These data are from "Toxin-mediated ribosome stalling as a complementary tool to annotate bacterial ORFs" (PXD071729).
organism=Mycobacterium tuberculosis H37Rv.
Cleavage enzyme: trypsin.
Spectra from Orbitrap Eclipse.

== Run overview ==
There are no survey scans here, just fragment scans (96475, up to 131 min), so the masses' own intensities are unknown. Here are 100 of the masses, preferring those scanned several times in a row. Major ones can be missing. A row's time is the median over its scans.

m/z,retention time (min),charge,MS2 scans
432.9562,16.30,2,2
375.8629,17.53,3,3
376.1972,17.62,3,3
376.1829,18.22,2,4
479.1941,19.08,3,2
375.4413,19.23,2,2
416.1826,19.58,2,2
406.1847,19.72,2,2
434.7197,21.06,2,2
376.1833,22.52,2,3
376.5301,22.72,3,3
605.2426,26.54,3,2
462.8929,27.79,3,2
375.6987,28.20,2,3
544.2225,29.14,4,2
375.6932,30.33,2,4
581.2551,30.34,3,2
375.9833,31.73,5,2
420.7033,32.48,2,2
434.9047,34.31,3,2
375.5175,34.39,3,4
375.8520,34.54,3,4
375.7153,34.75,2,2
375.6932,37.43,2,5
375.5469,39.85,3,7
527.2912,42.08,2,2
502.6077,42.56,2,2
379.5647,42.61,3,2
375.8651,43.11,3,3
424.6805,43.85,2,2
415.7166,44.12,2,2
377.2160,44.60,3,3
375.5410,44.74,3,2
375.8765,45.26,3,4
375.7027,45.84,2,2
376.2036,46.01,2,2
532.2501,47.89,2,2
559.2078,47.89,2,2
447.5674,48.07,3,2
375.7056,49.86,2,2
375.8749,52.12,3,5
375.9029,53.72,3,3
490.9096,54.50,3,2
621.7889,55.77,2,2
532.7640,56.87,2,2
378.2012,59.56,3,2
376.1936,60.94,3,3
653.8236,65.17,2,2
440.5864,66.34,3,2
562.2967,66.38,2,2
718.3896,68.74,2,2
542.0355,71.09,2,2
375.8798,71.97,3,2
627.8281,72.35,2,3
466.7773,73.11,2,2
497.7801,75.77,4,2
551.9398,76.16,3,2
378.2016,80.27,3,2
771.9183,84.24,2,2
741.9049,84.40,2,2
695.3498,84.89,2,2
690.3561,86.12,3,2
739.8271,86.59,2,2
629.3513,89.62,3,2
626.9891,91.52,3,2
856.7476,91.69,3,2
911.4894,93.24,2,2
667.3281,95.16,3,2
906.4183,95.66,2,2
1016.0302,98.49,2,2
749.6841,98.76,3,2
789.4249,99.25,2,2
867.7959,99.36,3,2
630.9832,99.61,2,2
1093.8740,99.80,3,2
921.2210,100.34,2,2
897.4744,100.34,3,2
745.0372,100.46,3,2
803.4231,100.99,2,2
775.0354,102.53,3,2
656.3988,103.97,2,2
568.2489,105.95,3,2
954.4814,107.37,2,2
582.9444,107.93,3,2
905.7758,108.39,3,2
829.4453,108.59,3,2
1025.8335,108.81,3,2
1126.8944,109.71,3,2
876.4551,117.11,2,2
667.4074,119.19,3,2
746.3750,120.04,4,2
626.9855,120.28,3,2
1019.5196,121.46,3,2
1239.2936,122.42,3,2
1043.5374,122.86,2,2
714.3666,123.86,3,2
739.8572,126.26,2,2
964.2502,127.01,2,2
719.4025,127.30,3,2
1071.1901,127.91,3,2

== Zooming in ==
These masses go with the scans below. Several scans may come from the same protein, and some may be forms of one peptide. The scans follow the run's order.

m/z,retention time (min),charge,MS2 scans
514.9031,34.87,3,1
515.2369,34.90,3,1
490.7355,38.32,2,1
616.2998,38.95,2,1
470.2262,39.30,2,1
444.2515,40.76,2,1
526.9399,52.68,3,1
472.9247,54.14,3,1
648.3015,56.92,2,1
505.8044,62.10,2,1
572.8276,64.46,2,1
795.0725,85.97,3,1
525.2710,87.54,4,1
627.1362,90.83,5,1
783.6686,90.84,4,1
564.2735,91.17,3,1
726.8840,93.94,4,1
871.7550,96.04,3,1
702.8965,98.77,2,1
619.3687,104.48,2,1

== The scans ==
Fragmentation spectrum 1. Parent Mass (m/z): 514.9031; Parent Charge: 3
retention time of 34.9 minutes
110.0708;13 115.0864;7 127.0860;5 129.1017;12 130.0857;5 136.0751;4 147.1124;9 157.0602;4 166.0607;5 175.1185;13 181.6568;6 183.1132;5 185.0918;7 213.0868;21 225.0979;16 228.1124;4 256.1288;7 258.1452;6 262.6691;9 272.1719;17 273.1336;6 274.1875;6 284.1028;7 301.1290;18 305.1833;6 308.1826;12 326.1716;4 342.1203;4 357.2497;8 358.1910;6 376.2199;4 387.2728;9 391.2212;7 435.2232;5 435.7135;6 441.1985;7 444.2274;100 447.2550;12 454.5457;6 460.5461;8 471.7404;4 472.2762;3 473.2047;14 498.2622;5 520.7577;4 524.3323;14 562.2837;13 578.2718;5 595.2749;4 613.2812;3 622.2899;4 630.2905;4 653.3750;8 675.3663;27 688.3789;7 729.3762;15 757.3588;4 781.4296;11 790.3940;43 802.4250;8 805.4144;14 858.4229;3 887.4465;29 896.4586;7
Interpreted peaks: 175.1185 y1, 274.1875 y2, 387.2728 y3, 524.3323 y4, 262.6691 y4++, 653.3750 y5, 781.4296 y7, 391.2212 y7++, 896.4586 y8, 520.7577 y10++, 578.2718 y11++, 460.5461 y13+++, 301.1290 b2, 613.2812 y12-NH3++, 273.1336 a2, 110.0708 imm. H, 136.0751 imm. Y
Proposed peptides:
1. YHSDGSDGAEHLVR, probability 0.99
Protein: Uncharacterized protein Rv0897c (Rv0897c, P9WKP7)

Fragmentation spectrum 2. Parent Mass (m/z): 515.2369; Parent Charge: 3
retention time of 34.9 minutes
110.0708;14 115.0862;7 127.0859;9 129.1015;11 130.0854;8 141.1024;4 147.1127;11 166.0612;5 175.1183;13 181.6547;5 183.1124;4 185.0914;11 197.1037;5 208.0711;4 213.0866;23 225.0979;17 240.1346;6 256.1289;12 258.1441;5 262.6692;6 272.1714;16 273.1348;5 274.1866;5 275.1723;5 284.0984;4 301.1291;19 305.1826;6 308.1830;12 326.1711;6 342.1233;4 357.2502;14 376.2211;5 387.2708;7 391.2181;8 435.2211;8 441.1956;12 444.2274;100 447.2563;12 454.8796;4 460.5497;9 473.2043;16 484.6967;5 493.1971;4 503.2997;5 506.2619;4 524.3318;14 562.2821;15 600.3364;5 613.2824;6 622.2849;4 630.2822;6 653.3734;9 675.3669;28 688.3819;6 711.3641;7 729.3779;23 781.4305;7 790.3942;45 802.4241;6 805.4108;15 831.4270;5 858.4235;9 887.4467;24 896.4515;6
Interpreted peaks: 175.1183 y1, 274.1866 y2, 387.2708 y3, 524.3318 y4, 262.6692 y4++, 653.3734 y5, 781.4305 y7, 391.2181 y7++, 896.4515 y8, 460.5497 y13+++, 301.1291 b2, 613.2824 y12-NH3++, 273.1348 a2, 110.0708 imm. H
Proposed peptides:
1. YHSDGSDGAEHLVR via the M+1 peak, probability 0.99
Protein: Uncharacterized protein Rv0897c (Rv0897c, P9WKP7)

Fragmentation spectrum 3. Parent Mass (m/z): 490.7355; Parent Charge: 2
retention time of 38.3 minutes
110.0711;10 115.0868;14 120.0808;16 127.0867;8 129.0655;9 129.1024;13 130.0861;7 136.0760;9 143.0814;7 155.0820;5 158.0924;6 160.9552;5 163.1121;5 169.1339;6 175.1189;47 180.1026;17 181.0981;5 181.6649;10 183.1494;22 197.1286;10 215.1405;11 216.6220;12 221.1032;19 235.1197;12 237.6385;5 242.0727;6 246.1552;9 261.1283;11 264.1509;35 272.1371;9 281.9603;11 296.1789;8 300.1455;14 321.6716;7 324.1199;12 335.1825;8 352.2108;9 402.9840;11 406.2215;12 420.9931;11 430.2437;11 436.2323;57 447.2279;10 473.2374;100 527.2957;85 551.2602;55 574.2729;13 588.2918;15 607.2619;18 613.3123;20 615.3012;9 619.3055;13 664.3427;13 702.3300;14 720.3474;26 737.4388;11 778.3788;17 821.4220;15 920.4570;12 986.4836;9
Interpreted peaks: 175.1189 y1, 246.1552 y2, 447.2279 y5, 607.2619 y6, 720.3474 y7, 261.1283 b2, 158.0924 y1-NH3, 702.3300 y7-H2O, 197.1286 b2-CH4SO
Proposed peptides:
1. IM[Oxidation]LC[Carbamidomethyl]GSGAR, probability 0.70
Protein: Uncharacterized protein Rv0897c (Rv0897c, P9WKP7), if the peptide is right

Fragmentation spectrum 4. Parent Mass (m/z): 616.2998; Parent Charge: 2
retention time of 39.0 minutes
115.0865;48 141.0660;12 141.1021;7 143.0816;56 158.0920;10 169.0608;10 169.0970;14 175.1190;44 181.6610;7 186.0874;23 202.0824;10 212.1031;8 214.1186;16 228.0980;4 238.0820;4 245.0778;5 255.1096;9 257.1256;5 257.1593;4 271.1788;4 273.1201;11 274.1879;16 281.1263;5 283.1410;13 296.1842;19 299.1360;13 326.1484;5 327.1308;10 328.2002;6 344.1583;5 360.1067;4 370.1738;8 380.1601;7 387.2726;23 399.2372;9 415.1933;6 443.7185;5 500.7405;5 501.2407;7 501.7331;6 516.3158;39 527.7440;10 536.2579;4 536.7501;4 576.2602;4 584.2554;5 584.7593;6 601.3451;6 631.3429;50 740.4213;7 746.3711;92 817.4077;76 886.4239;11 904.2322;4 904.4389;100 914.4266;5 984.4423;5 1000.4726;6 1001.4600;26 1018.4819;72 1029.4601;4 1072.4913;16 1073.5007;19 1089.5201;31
Interpreted peaks: 175.1190 y1, 274.1879 y2, 387.2726 y3, 516.3158 y4, 631.3429 y5, 746.3711 y6, 817.4077 y7, 904.4389 y8, 1018.4819 y9, 1089.5201 y10, 143.0816 b2, 214.1186 b3, 415.1933 b5, 158.0920 y1-NH3, 257.1593 y2-NH3, 886.4239 y8-H2O, 443.7185 y8-H2O++, 1000.4726 y9-H2O, 1001.4600 y9-NH3, 500.7405 y9-H2O++, 1072.4913 y10-NH3, 536.2579 y10-H2O++, 536.7501 y10-NH3++, 115.0865 a2, 186.0874 int(AN), 202.0824 int(NS), 245.0778 int(DE), 255.1096 int(ANS-H2O), 257.1256 int(AAN), 273.1201 int(ANS), 344.1583 int(AANS), 360.1067 int(DDE), 1073.5007 y10-NH3 13C
Proposed peptides:
1. AAANSADDEIVR, probability 0.99
Protein: RNA-binding protein (Rv1976c, O53977)

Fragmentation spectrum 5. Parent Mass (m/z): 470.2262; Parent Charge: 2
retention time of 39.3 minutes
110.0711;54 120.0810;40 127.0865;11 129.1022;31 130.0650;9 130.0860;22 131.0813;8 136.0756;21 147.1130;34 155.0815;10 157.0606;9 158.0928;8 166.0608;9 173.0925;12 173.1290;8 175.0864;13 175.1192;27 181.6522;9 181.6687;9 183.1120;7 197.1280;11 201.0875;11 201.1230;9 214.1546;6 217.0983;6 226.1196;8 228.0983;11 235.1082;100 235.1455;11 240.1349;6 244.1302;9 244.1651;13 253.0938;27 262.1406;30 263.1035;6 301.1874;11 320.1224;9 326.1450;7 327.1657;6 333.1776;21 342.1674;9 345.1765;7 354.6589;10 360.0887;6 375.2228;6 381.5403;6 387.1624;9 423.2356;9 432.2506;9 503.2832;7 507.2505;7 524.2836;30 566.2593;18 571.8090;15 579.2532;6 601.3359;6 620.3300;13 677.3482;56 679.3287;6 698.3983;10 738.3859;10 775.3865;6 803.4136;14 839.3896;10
Interpreted peaks: 147.1130 y1, 262.1406 y2, 333.1776 y3, 432.2506 y4, 620.3300 y6, 677.3482 y7, 263.1035 b2, 320.1224 b3, 129.1022 y1-H2O, 130.0860 y1-NH3, 244.1302 y2-H2O, 235.1082 a2, 345.1765 int(GSTV), 120.0810 imm. F
Proposed peptides:
1. DFGSTVADK, probability 0.99
Protein: Formyltetrahydrofolate deformylase (purU, P9WHM3)

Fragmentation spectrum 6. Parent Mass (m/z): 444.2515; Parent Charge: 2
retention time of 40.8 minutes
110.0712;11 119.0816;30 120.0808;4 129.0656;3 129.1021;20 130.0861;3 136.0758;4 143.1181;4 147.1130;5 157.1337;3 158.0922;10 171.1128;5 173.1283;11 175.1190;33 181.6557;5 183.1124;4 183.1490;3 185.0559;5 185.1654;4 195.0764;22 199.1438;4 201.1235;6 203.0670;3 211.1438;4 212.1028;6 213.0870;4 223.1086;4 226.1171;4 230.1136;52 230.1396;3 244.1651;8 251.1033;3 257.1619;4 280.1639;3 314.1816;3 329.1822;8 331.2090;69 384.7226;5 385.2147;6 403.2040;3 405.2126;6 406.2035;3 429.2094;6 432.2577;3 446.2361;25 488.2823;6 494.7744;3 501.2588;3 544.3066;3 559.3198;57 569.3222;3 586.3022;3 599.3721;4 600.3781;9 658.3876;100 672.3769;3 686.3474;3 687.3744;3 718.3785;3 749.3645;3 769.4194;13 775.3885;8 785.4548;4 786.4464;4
Interpreted peaks: 175.1190 y1, 331.2090 y3, 446.2361 y4, 559.3198 y5, 280.1639 y5++, 658.3876 y6, 786.4464 y7, 230.1136 b2, 329.1822 b3, 158.0922 y1-NH3, 257.1619 y2-NH3, 314.1816 y3-NH3, 429.2094 y4-NH3, 769.4194 y7-NH3, 384.7226 y7-H2O++, 385.2147 y7-NH3++, 212.1028 b2-H2O, 213.0870 b2-NH3
Proposed peptides:
1. TQVIDGVR, probability 0.99
Protein: HTH-type transcriptional regulator Rv1152 (Rv1152, O06550)

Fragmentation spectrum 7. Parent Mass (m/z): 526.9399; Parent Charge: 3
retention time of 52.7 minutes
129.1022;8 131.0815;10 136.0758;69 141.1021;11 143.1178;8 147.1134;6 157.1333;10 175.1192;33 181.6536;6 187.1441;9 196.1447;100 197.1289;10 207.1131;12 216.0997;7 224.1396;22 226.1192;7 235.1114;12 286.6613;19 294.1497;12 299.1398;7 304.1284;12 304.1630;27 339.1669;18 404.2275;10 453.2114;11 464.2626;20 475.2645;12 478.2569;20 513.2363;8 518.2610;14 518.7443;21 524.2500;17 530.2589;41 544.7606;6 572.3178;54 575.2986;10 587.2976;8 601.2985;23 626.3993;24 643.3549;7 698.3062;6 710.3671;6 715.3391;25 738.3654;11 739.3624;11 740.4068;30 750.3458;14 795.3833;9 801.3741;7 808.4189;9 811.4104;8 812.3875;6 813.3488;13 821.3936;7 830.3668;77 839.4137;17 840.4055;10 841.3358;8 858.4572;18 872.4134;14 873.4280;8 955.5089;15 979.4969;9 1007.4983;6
Interpreted peaks: 175.1192 y1, 404.2275 y4, 475.2645 y5, 572.3178 y6, 286.6613 y6++, 643.3549 y7, 740.4068 y8, 575.2986 b5, 738.3654 b6, 839.4137 b7, 1007.4983 b9, 821.3936 b7-H2O, 710.3671 a6, 811.4104 a7, 136.0758 imm. Y
Proposed peptides:
1. RPFSSYTPAPATAGR, probability 0.99
Protein: Uncharacterized protein Rv0897c (Rv0897c, P9WKP7)

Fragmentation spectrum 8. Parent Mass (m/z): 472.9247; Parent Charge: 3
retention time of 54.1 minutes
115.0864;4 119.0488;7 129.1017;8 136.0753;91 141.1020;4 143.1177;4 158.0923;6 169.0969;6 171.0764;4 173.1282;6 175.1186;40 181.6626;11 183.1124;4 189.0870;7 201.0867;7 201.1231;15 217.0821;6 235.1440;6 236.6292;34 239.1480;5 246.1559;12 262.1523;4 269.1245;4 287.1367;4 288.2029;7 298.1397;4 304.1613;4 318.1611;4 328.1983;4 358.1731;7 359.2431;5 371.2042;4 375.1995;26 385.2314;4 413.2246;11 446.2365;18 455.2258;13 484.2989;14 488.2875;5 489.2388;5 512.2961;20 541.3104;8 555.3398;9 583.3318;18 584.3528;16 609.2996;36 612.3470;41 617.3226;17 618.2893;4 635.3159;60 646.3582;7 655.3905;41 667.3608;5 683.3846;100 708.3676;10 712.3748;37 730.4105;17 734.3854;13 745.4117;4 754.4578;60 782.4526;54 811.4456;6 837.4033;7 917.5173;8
Interpreted peaks: 175.1186 y1, 304.1613 y2, 375.1995 y3, 236.6292 y4++, 635.3159 y5, 318.1611 y5++, 734.3854 y6, 371.2042 b3, 541.3104 b5, 612.3470 b6, 683.3846 b7, 782.4526 b8, 158.0923 y1-NH3, 287.1367 y2-NH3, 358.1731 y3-NH3, 455.2258 y4-NH3, 618.2893 y5-NH3, 239.1480 b2-NH3, 262.1523 b5-H2O++, 584.3528 a6, 655.3905 a7, 754.4578 a8, 141.1020 int(PA-CO), 169.0969 int(PA), 201.0867 int(AE), 298.1397 int(PAE), 136.0753 imm. Y
Proposed peptides:
1. VRDLGAAVYPAER, probability 0.99
Protein: RNA-binding protein (Rv1976c, O53977)
Further peaks fit a co-eluting peptide: RAGGAVAEVYAEAR/3 at m/z 473.92, with 246.1559 y2, 413.2246 b5, 446.2365 y4, 512.2961 b6, 583.3318 b7, 609.2996 y5, 708.3676 y6, 712.3748 b8, 811.4456 b9

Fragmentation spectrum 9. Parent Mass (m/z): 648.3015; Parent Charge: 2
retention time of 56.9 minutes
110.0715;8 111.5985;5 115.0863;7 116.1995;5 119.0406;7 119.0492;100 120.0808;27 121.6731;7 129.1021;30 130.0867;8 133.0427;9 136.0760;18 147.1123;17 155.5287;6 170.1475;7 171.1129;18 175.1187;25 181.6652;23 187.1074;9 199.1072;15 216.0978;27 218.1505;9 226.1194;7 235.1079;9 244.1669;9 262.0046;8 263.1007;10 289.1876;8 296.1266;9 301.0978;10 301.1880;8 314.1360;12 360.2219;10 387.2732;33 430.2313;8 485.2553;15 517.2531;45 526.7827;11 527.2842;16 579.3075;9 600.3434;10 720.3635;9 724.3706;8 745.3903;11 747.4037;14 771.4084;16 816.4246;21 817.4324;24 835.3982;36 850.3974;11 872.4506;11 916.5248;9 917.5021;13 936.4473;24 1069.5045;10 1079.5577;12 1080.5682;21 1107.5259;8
Interpreted peaks: 147.1123 y1, 218.1505 y2, 289.1876 y3, 360.2219 y4, 720.3635 y8, 835.3982 y9, 936.4473 y10, 517.2531 y11++, 263.1007 b2, 129.1021 y1-H2O, 130.0867 y1-NH3, 872.4506 y10-CH4SO, 485.2553 y11-CH4SO++, 235.1079 a2, 296.1266 int(DPT-H2O), 314.1360 int(DPT), 120.0808 imm. F
Proposed peptides:
1. FDPTDAAM[Oxidation]AAAAK, probability 0.99
Protein: HTH-type transcriptional regulator Rv1152 (Rv1152, O06550)

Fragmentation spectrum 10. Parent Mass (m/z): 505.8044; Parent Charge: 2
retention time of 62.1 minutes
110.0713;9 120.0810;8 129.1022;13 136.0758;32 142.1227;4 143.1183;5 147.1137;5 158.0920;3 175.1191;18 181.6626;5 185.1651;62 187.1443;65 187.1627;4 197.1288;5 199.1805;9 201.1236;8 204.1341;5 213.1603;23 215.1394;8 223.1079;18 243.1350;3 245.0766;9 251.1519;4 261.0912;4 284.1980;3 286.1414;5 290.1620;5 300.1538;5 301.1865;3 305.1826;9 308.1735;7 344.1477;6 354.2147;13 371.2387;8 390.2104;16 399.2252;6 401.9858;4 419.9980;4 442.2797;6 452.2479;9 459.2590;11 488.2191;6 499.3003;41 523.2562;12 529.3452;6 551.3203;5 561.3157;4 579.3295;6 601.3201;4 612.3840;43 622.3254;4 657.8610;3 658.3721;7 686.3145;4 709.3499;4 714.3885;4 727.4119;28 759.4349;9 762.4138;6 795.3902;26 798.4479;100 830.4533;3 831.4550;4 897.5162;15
Interpreted peaks: 175.1191 y1, 371.2387 y3, 442.2797 y4, 499.3003 y5, 612.3840 y6, 727.4119 y7, 798.4479 y8, 897.5162 y9, 213.1603 b2, 284.1980 b3, 399.2252 b4, 158.0920 y1-NH3, 354.2147 y3-NH3, 551.3203 b6-H2O, 185.1651 a2, 197.1288 int(PV), 286.1414 int(VAD), 300.1538 int(ADL)
Proposed peptides:
1. IVADLGAPVR, probability 0.99
Protein: Uncharacterized protein Rv0897c (Rv0897c, P9WKP7)
Further peaks fit a co-eluting peptide: GIHISAYSYASM[Oxidation]AK/3 at m/z 505.58, with 147.1137 y1, 308.1735 b3, 523.2562 y5, 579.3295 b6, 686.3145 y6

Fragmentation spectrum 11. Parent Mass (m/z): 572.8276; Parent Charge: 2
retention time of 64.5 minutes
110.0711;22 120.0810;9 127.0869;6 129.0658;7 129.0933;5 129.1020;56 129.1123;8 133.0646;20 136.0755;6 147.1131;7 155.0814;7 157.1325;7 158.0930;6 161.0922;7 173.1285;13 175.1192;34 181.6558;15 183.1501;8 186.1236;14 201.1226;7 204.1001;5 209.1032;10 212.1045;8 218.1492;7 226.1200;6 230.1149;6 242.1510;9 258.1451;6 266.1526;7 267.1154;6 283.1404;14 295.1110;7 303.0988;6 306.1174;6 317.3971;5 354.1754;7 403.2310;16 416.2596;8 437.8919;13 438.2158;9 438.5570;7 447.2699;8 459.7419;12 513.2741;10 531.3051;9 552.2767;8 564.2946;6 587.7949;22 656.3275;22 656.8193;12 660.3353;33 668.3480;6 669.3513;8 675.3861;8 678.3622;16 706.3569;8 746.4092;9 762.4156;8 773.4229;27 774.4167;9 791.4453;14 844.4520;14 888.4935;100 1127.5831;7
Interpreted peaks: 175.1192 y1, 416.2596 y3, 678.3622 y5, 791.4453 y6, 888.4935 y7, 129.0658 b2, 158.0930 y1-NH3, 513.2741 y4-H2O, 660.3353 y5-H2O, 773.4229 y6-H2O, 774.4167 y6-NH3, 120.0810 imm. F, 129.1123 imm. R
Proposed peptides:
1. AGKPLFDQLR, probability 0.99
Protein: HTH-type transcriptional regulator Rv1152 (Rv1152, O06550)

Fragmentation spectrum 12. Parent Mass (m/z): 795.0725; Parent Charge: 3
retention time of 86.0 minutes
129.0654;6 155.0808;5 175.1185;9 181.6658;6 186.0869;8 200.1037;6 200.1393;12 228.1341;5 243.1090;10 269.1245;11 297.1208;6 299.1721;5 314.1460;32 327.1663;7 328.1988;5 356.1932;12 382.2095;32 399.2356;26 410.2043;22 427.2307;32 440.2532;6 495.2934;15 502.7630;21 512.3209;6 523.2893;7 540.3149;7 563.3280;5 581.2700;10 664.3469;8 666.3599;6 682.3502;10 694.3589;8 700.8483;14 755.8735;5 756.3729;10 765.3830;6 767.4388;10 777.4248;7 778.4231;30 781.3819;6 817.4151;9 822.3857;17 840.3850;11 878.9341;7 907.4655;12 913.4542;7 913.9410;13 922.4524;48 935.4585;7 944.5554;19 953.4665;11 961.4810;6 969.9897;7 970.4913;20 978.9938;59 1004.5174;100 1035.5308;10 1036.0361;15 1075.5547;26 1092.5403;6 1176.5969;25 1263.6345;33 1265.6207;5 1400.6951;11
Interpreted peaks: 175.1185 y1, 563.3280 y4, 778.4231 y7, 907.4655 y8, 1004.5174 y9, 502.7630 y9++, 1075.5547 y10, 1176.5969 y11, 1263.6345 y12, 1400.6951 y13, 700.8483 y13++, 822.3857 y15++, 878.9341 y16++, 922.4524 y17++, 978.9938 y18++, 1035.5308 y19++, 129.0654 b2, 200.1037 b3, 314.1460 b4, 427.2307 b5, 540.3149 b6, 399.2356 y3-NH3, 755.8735 y14-H2O++, 756.3729 y14-NH3++, 913.4542 y17-H2O++, 913.9410 y17-NH3++, 969.9897 y18-H2O++, 297.1208 b4-NH3, 410.2043 b5-NH3, 523.2893 b6-NH3, 512.3209 a6, 186.0869 int(AN), 200.1393 int(NI-CO), 228.1341 int(NI), 243.1090 int(GAN), 299.1721 int(ANI), 356.1932 int(GANI), 1036.0361 y19++ 13C
Proposed peptides:
1. AGANIISLDQHSTAPEGGTFLQR, probability 0.99
Protein: Formyltetrahydrofolate deformylase (purU, P9WHM3)

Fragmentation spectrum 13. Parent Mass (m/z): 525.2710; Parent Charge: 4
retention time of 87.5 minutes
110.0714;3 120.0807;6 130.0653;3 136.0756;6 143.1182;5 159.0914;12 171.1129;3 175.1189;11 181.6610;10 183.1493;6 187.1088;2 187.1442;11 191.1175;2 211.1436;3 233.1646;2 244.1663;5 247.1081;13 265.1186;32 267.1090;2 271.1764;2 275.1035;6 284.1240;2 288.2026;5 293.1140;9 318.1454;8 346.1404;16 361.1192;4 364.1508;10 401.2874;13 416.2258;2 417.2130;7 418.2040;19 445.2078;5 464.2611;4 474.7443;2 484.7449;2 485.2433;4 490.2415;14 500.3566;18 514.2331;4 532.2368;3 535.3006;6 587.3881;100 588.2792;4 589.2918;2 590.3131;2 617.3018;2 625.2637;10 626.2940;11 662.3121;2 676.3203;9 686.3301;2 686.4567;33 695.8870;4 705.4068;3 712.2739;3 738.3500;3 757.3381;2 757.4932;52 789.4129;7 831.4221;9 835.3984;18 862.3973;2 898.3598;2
Interpreted peaks: 175.1189 y1, 485.2433 y3, 831.4221 y7, 484.7449 y8++, 626.2940 y11++, 464.2611 b5, 535.3006 b6, 705.4068 b8, 617.3018 y11-H2O++, 110.0714 imm. H, 120.0807 imm. F, 136.0756 imm. Y
Proposed peptides:
1. AAHLAAIGAAPDAHGFAAFYR, probability 0.90
Protein: Uncharacterized protein Rv0897c (Rv0897c, P9WKP7)

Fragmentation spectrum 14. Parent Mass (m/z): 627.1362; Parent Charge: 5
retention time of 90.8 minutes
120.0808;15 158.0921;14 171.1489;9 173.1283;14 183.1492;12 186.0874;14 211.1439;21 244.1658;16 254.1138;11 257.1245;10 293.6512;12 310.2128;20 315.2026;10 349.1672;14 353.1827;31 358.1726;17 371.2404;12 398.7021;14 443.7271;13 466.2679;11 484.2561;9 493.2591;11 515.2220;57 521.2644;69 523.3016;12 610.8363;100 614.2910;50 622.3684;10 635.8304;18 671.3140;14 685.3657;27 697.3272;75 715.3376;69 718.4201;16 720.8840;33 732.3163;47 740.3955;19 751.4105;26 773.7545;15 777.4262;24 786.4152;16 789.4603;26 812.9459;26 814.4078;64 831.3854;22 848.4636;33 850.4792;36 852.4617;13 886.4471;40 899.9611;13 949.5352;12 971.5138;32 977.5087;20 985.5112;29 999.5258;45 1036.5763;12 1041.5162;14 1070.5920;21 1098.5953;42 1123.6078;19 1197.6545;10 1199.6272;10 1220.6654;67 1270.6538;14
Interpreted peaks: 244.1658 y2, 315.2026 y3, 523.3016 y5, 622.3684 y6, 751.4105 y7, 850.4792 y8, 1036.5763 y10, 1123.6078 y11, 1220.6654 y12, 610.8363 y12++, 740.3955 y21+++, 515.2220 b5, 614.2910 b6, 715.3376 b7, 358.1726 b7++, 814.4078 b8, 899.9611 b17++, 466.2679 y9-H2O++, 697.3272 b7-H2O, 349.1672 b7-H2O++, 398.7021 b8-H2O++, 786.4152 a8, 183.1492 int(IP-CO), 211.1439 int(IP), 120.0808 imm. F
Proposed peptides:
1. ARGDDVTVVFERPPSTAIPSSVVEVAHAPK, probability 0.99
Protein: RNA-binding protein (Rv1976c, O53977)
Further peaks fit a co-eluting peptide: NAAALAVAEVWDNGKPVR/3 at m/z 627.67, with 186.0874 b2, 257.1245 b3, 371.2404 y3, 971.5138 y8, 1270.6538 y11

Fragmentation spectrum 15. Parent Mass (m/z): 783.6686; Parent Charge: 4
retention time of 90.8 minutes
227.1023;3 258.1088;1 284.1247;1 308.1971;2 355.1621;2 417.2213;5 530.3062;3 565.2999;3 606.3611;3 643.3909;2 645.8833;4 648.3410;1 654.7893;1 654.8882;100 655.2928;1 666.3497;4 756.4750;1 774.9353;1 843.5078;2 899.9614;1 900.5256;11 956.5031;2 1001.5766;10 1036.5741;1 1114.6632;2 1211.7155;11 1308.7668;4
Interpreted peaks: 1036.5741 y10, 899.9614 b17++, 956.5031 b18++, 417.2213 y8-NH3++
Proposed peptides:
1. ARGDDVTVVFERPPSTAIPSSVVEVAHAPK, probability 0.60
Protein: RNA-binding protein (Rv1976c, O53977), if the peptide is right
Further peaks fit a co-eluting peptide: AGEPPLTGSLLIGGAGR/2 at m/z 783.44, with 258.1088 b3, 355.1621 b4, 530.3062 y6, 565.2999 b6, 643.3909 y7, 666.3497 b7, 756.4750 y8, 843.5078 y9, 900.5256 y10, 1001.5766 y11, 1114.6632 y12, 1211.7155 y13, 1308.7668 y14

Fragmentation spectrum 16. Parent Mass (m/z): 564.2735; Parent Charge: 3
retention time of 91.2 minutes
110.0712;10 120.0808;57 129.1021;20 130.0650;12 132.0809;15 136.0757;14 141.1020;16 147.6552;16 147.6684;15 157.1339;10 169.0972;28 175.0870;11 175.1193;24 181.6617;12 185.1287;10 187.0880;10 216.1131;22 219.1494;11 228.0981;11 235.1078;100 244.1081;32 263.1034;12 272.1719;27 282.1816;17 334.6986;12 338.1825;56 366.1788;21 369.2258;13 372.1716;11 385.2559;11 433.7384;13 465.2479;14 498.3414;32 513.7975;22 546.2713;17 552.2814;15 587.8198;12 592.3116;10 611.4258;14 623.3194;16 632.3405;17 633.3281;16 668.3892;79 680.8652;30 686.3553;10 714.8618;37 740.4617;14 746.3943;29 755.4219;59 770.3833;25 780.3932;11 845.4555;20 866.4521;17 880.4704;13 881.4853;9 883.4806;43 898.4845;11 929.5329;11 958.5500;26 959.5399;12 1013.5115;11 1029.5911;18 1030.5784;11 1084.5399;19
Relative to scan 5, this peptide measures about 751.36 Da heavier. Recurring here: scan 5's b2. Moved by the same mass: that scan's y1 to 898.4845 (y7 here), y2 to 1013.5115 (y8 here), y3 to 1084.5399 (y9 here).
Interpreted peaks: 175.1193 y1, 338.1825 y2, 623.3194 y5, 770.3833 y6, 898.4845 y7, 1013.5115 y8, 1084.5399 y9, 592.3116 y10++, 686.3553 y12++, 714.8618 y13++, 263.1034 b2, 880.4704 y7-H2O, 235.1078 a2, 120.0808 imm. F, 136.0757 imm. Y
Proposed peptides:
1. DFGSTVADKFGIDYR, probability 0.99
Protein: Formyltetrahydrofolate deformylase (purU, P9WHM3)
Further peaks fit a co-eluting peptide: GWQSPWLPR/2 at m/z 563.79, with 244.1081 b2, 272.1719 y2, 385.2559 y3, 668.3892 y5, 755.4219 y6, 883.4806 y7

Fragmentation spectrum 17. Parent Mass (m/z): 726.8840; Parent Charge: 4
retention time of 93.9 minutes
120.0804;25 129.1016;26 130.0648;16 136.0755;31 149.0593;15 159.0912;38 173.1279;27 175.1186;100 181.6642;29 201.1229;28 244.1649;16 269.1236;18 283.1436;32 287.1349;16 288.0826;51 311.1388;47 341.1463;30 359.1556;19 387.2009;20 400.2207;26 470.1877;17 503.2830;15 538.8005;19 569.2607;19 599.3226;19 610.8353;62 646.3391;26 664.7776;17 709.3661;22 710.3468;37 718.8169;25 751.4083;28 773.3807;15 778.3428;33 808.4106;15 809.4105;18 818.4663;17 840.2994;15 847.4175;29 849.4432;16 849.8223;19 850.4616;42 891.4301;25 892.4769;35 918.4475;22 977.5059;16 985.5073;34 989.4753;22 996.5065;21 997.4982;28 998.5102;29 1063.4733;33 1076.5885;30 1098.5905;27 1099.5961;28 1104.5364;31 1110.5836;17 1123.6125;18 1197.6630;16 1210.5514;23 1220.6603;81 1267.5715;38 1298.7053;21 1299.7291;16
Compared with scan 14, the neutral mass is about 227.14 Da lighter. Shared peaks include scan 14's y2, y7, y11, y12 and y12++. Moved by the same mass: scan 14's b5 to 288.0826 (b3 here).
Interpreted peaks: 244.1649 y2, 751.4083 y7, 1123.6125 y11, 1220.6603 y12, 610.8353 y12++, 288.0826 b3, 129.1016 y1-H2O, 470.1877 b5-H2O, 569.2607 b6-H2O, 120.0804 imm. F
Proposed peptides:
1. GDDVTVVFERPPSTAIPSSVVEVAHAPK, probability 0.60
Protein: RNA-binding protein (Rv1976c, O53977), if the peptide is right

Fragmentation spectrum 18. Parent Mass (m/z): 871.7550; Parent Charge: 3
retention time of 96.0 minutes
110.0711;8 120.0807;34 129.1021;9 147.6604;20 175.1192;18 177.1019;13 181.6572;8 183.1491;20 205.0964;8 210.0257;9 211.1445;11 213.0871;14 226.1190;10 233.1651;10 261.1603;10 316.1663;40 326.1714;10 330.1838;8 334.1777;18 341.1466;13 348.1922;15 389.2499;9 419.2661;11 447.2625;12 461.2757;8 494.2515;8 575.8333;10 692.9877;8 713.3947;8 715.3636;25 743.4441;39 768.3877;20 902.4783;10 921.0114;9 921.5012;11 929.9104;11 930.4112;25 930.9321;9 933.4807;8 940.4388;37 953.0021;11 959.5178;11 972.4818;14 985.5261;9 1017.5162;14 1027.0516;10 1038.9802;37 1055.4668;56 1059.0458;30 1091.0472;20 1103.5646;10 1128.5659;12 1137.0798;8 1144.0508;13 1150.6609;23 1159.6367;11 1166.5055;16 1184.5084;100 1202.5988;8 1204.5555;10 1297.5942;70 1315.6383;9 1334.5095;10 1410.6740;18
Interpreted peaks: 175.1192 y1, 743.4441 y7, 959.5178 y9, 1159.6367 y11, 1038.9802 y18++, 1144.0508 y20++, 211.1445 b2, 326.1714 b3, 316.1663 y3-NH3, 183.1491 a2, 110.0711 imm. H
Proposed peptides:
1. LPDPLPC[Carbamidomethyl]EAYC[Carbamidomethyl]HSLTDPSILSAR via the M+1 peak, probability 0.90
Protein: Uncharacterized protein Rv0897c (Rv0897c, P9WKP7)

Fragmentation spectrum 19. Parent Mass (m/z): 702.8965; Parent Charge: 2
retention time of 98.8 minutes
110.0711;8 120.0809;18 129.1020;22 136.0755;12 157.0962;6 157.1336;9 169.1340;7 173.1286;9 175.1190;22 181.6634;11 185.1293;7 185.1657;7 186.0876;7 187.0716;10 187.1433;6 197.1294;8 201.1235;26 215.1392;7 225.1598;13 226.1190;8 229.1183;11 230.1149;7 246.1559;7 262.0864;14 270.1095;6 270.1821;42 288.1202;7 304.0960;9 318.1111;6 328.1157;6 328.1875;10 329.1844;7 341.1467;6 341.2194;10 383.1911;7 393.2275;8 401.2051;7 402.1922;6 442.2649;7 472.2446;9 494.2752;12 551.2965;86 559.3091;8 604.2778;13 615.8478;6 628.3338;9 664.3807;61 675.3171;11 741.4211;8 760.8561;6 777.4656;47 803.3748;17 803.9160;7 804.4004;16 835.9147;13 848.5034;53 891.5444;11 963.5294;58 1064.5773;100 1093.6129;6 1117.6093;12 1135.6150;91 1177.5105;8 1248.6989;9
Interpreted peaks: 175.1190 y1, 246.1559 y2, 393.2275 y3, 494.2752 y4, 551.2965 y5, 664.3807 y6, 777.4656 y7, 848.5034 y8, 963.5294 y9, 1064.5773 y10, 1135.6150 y11, 1248.6989 y12, 157.0962 b2, 270.1821 b3, 341.2194 b4, 442.2649 b5, 628.3338 b7, 741.4211 b8, 1117.6093 y11-H2O, 559.3091 y11-H2O++, 615.8478 y12-H2O++, 129.1020 a2, 157.1336 int(IA-CO), 185.1293 int(IA), 187.0716 int(DA), 270.1095 int(ATD-H2O), 288.1202 int(ATD), 401.2051 int(IATD), 120.0809 imm. F
Proposed peptides:
1. GVIATDALIGTFAR, probability 0.99
Protein: Uncharacterized protein Rv0897c (Rv0897c, P9WKP7)

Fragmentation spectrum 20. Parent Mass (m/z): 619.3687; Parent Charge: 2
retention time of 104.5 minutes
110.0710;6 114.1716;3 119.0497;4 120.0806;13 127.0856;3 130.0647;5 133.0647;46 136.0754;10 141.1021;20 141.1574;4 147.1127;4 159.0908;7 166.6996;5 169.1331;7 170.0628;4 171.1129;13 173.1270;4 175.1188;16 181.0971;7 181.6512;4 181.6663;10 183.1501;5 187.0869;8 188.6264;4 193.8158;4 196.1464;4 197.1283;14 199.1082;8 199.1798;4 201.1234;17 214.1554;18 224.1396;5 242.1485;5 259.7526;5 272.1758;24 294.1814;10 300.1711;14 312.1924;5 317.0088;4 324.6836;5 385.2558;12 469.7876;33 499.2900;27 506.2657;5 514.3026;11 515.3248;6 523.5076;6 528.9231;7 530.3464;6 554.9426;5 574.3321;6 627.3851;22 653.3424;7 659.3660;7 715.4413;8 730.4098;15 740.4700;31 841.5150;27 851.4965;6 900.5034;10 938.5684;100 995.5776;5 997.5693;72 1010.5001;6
Interpreted peaks: 175.1188 y1, 385.2558 y3, 514.3026 y4, 627.3851 y5, 740.4700 y6, 841.5150 y7, 938.5684 y8, 469.7876 y8++, 300.1711 b2, 272.1758 a2, 294.1814 int(PTL-H2O), 312.1924 int(PTL), 159.0908 imm. W
Proposed peptides:
1. LWPTLIEPLR, probability 0.99
Protein: Uncharacterized protein Rv0897c (Rv0897c, P9WKP7)

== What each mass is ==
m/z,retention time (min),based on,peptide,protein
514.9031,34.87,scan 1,YHSDGSDGAEHLVR,Rv0897c
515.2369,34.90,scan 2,YHSDGSDGAEHLVR via the M+1 peak,Rv0897c
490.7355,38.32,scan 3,IM[Oxidation]LC[Carbamidomethyl]GSGAR (uncertain),"Rv0897c, if the peptide is right"
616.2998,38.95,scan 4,AAANSADDEIVR,RNA-binding protein (O53977)
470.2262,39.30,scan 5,DFGSTVADK,purU
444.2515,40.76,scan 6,TQVIDGVR,Rv1152
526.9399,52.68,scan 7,RPFSSYTPAPATAGR,Rv0897c
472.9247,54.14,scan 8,VRDLGAAVYPAER,RNA-binding protein (O53977)
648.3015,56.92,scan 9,FDPTDAAM[Oxidation]AAAAK,Rv1152
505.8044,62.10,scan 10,IVADLGAPVR,Rv0897c
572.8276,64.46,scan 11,AGKPLFDQLR,Rv1152
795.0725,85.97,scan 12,AGANIISLDQHSTAPEGGTFLQR,purU
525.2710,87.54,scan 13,AAHLAAIGAAPDAHGFAAFYR,Rv0897c
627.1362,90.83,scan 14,ARGDDVTVVFERPPSTAIPSSVVEVAHAPK,RNA-binding protein (O53977)
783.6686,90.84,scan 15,ARGDDVTVVFERPPSTAIPSSVVEVAHAPK (uncertain),"RNA-binding protein (O53977), if the peptide is right"
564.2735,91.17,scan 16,DFGSTVADKFGIDYR,purU
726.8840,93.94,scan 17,GDDVTVVFERPPSTAIPSSVVEVAHAPK (uncertain),"RNA-binding protein (O53977), if the peptide is right"
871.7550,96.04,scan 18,LPDPLPC[Carbamidomethyl]EAYC[Carbamidomethyl]HSLTDPSILSAR via the M+1 peak,Rv0897c
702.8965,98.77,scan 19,GVIATDALIGTFAR,Rv0897c
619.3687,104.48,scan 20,LWPTLIEPLR,Rv0897c

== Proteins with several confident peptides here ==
- Scans 1, 2, 7, 10, 13, 18, 19 and 20: 7 peptides of Uncharacterized protein Rv0897c (Rv0897c, P9WKP7). These scans cover residues 73-82, 86-100, 113-133, 142-151, 195-208, 274-287 and 365-387 of its 535 residues. Scan 3 may belong here too.
- Scans 4, 8 and 14: 3 peptides of RNA-binding protein (Rv1976c, O53977). These scans cover residues 41-82 and 106-118 of its 135 residues. Scans 15 and 17 may belong here too.
- Scans 5, 12 and 16: 3 peptides of Formyltetrahydrofolate deformylase (purU, P9WHM3). These scans cover residues 54-76 and 94-108 of its 310 residues.
- Scans 6, 9 and 11: 3 peptides of HTH-type transcriptional regulator Rv1152 (Rv1152, O06550). These scans cover residues 13-30 and 83-95 of its 121 residues.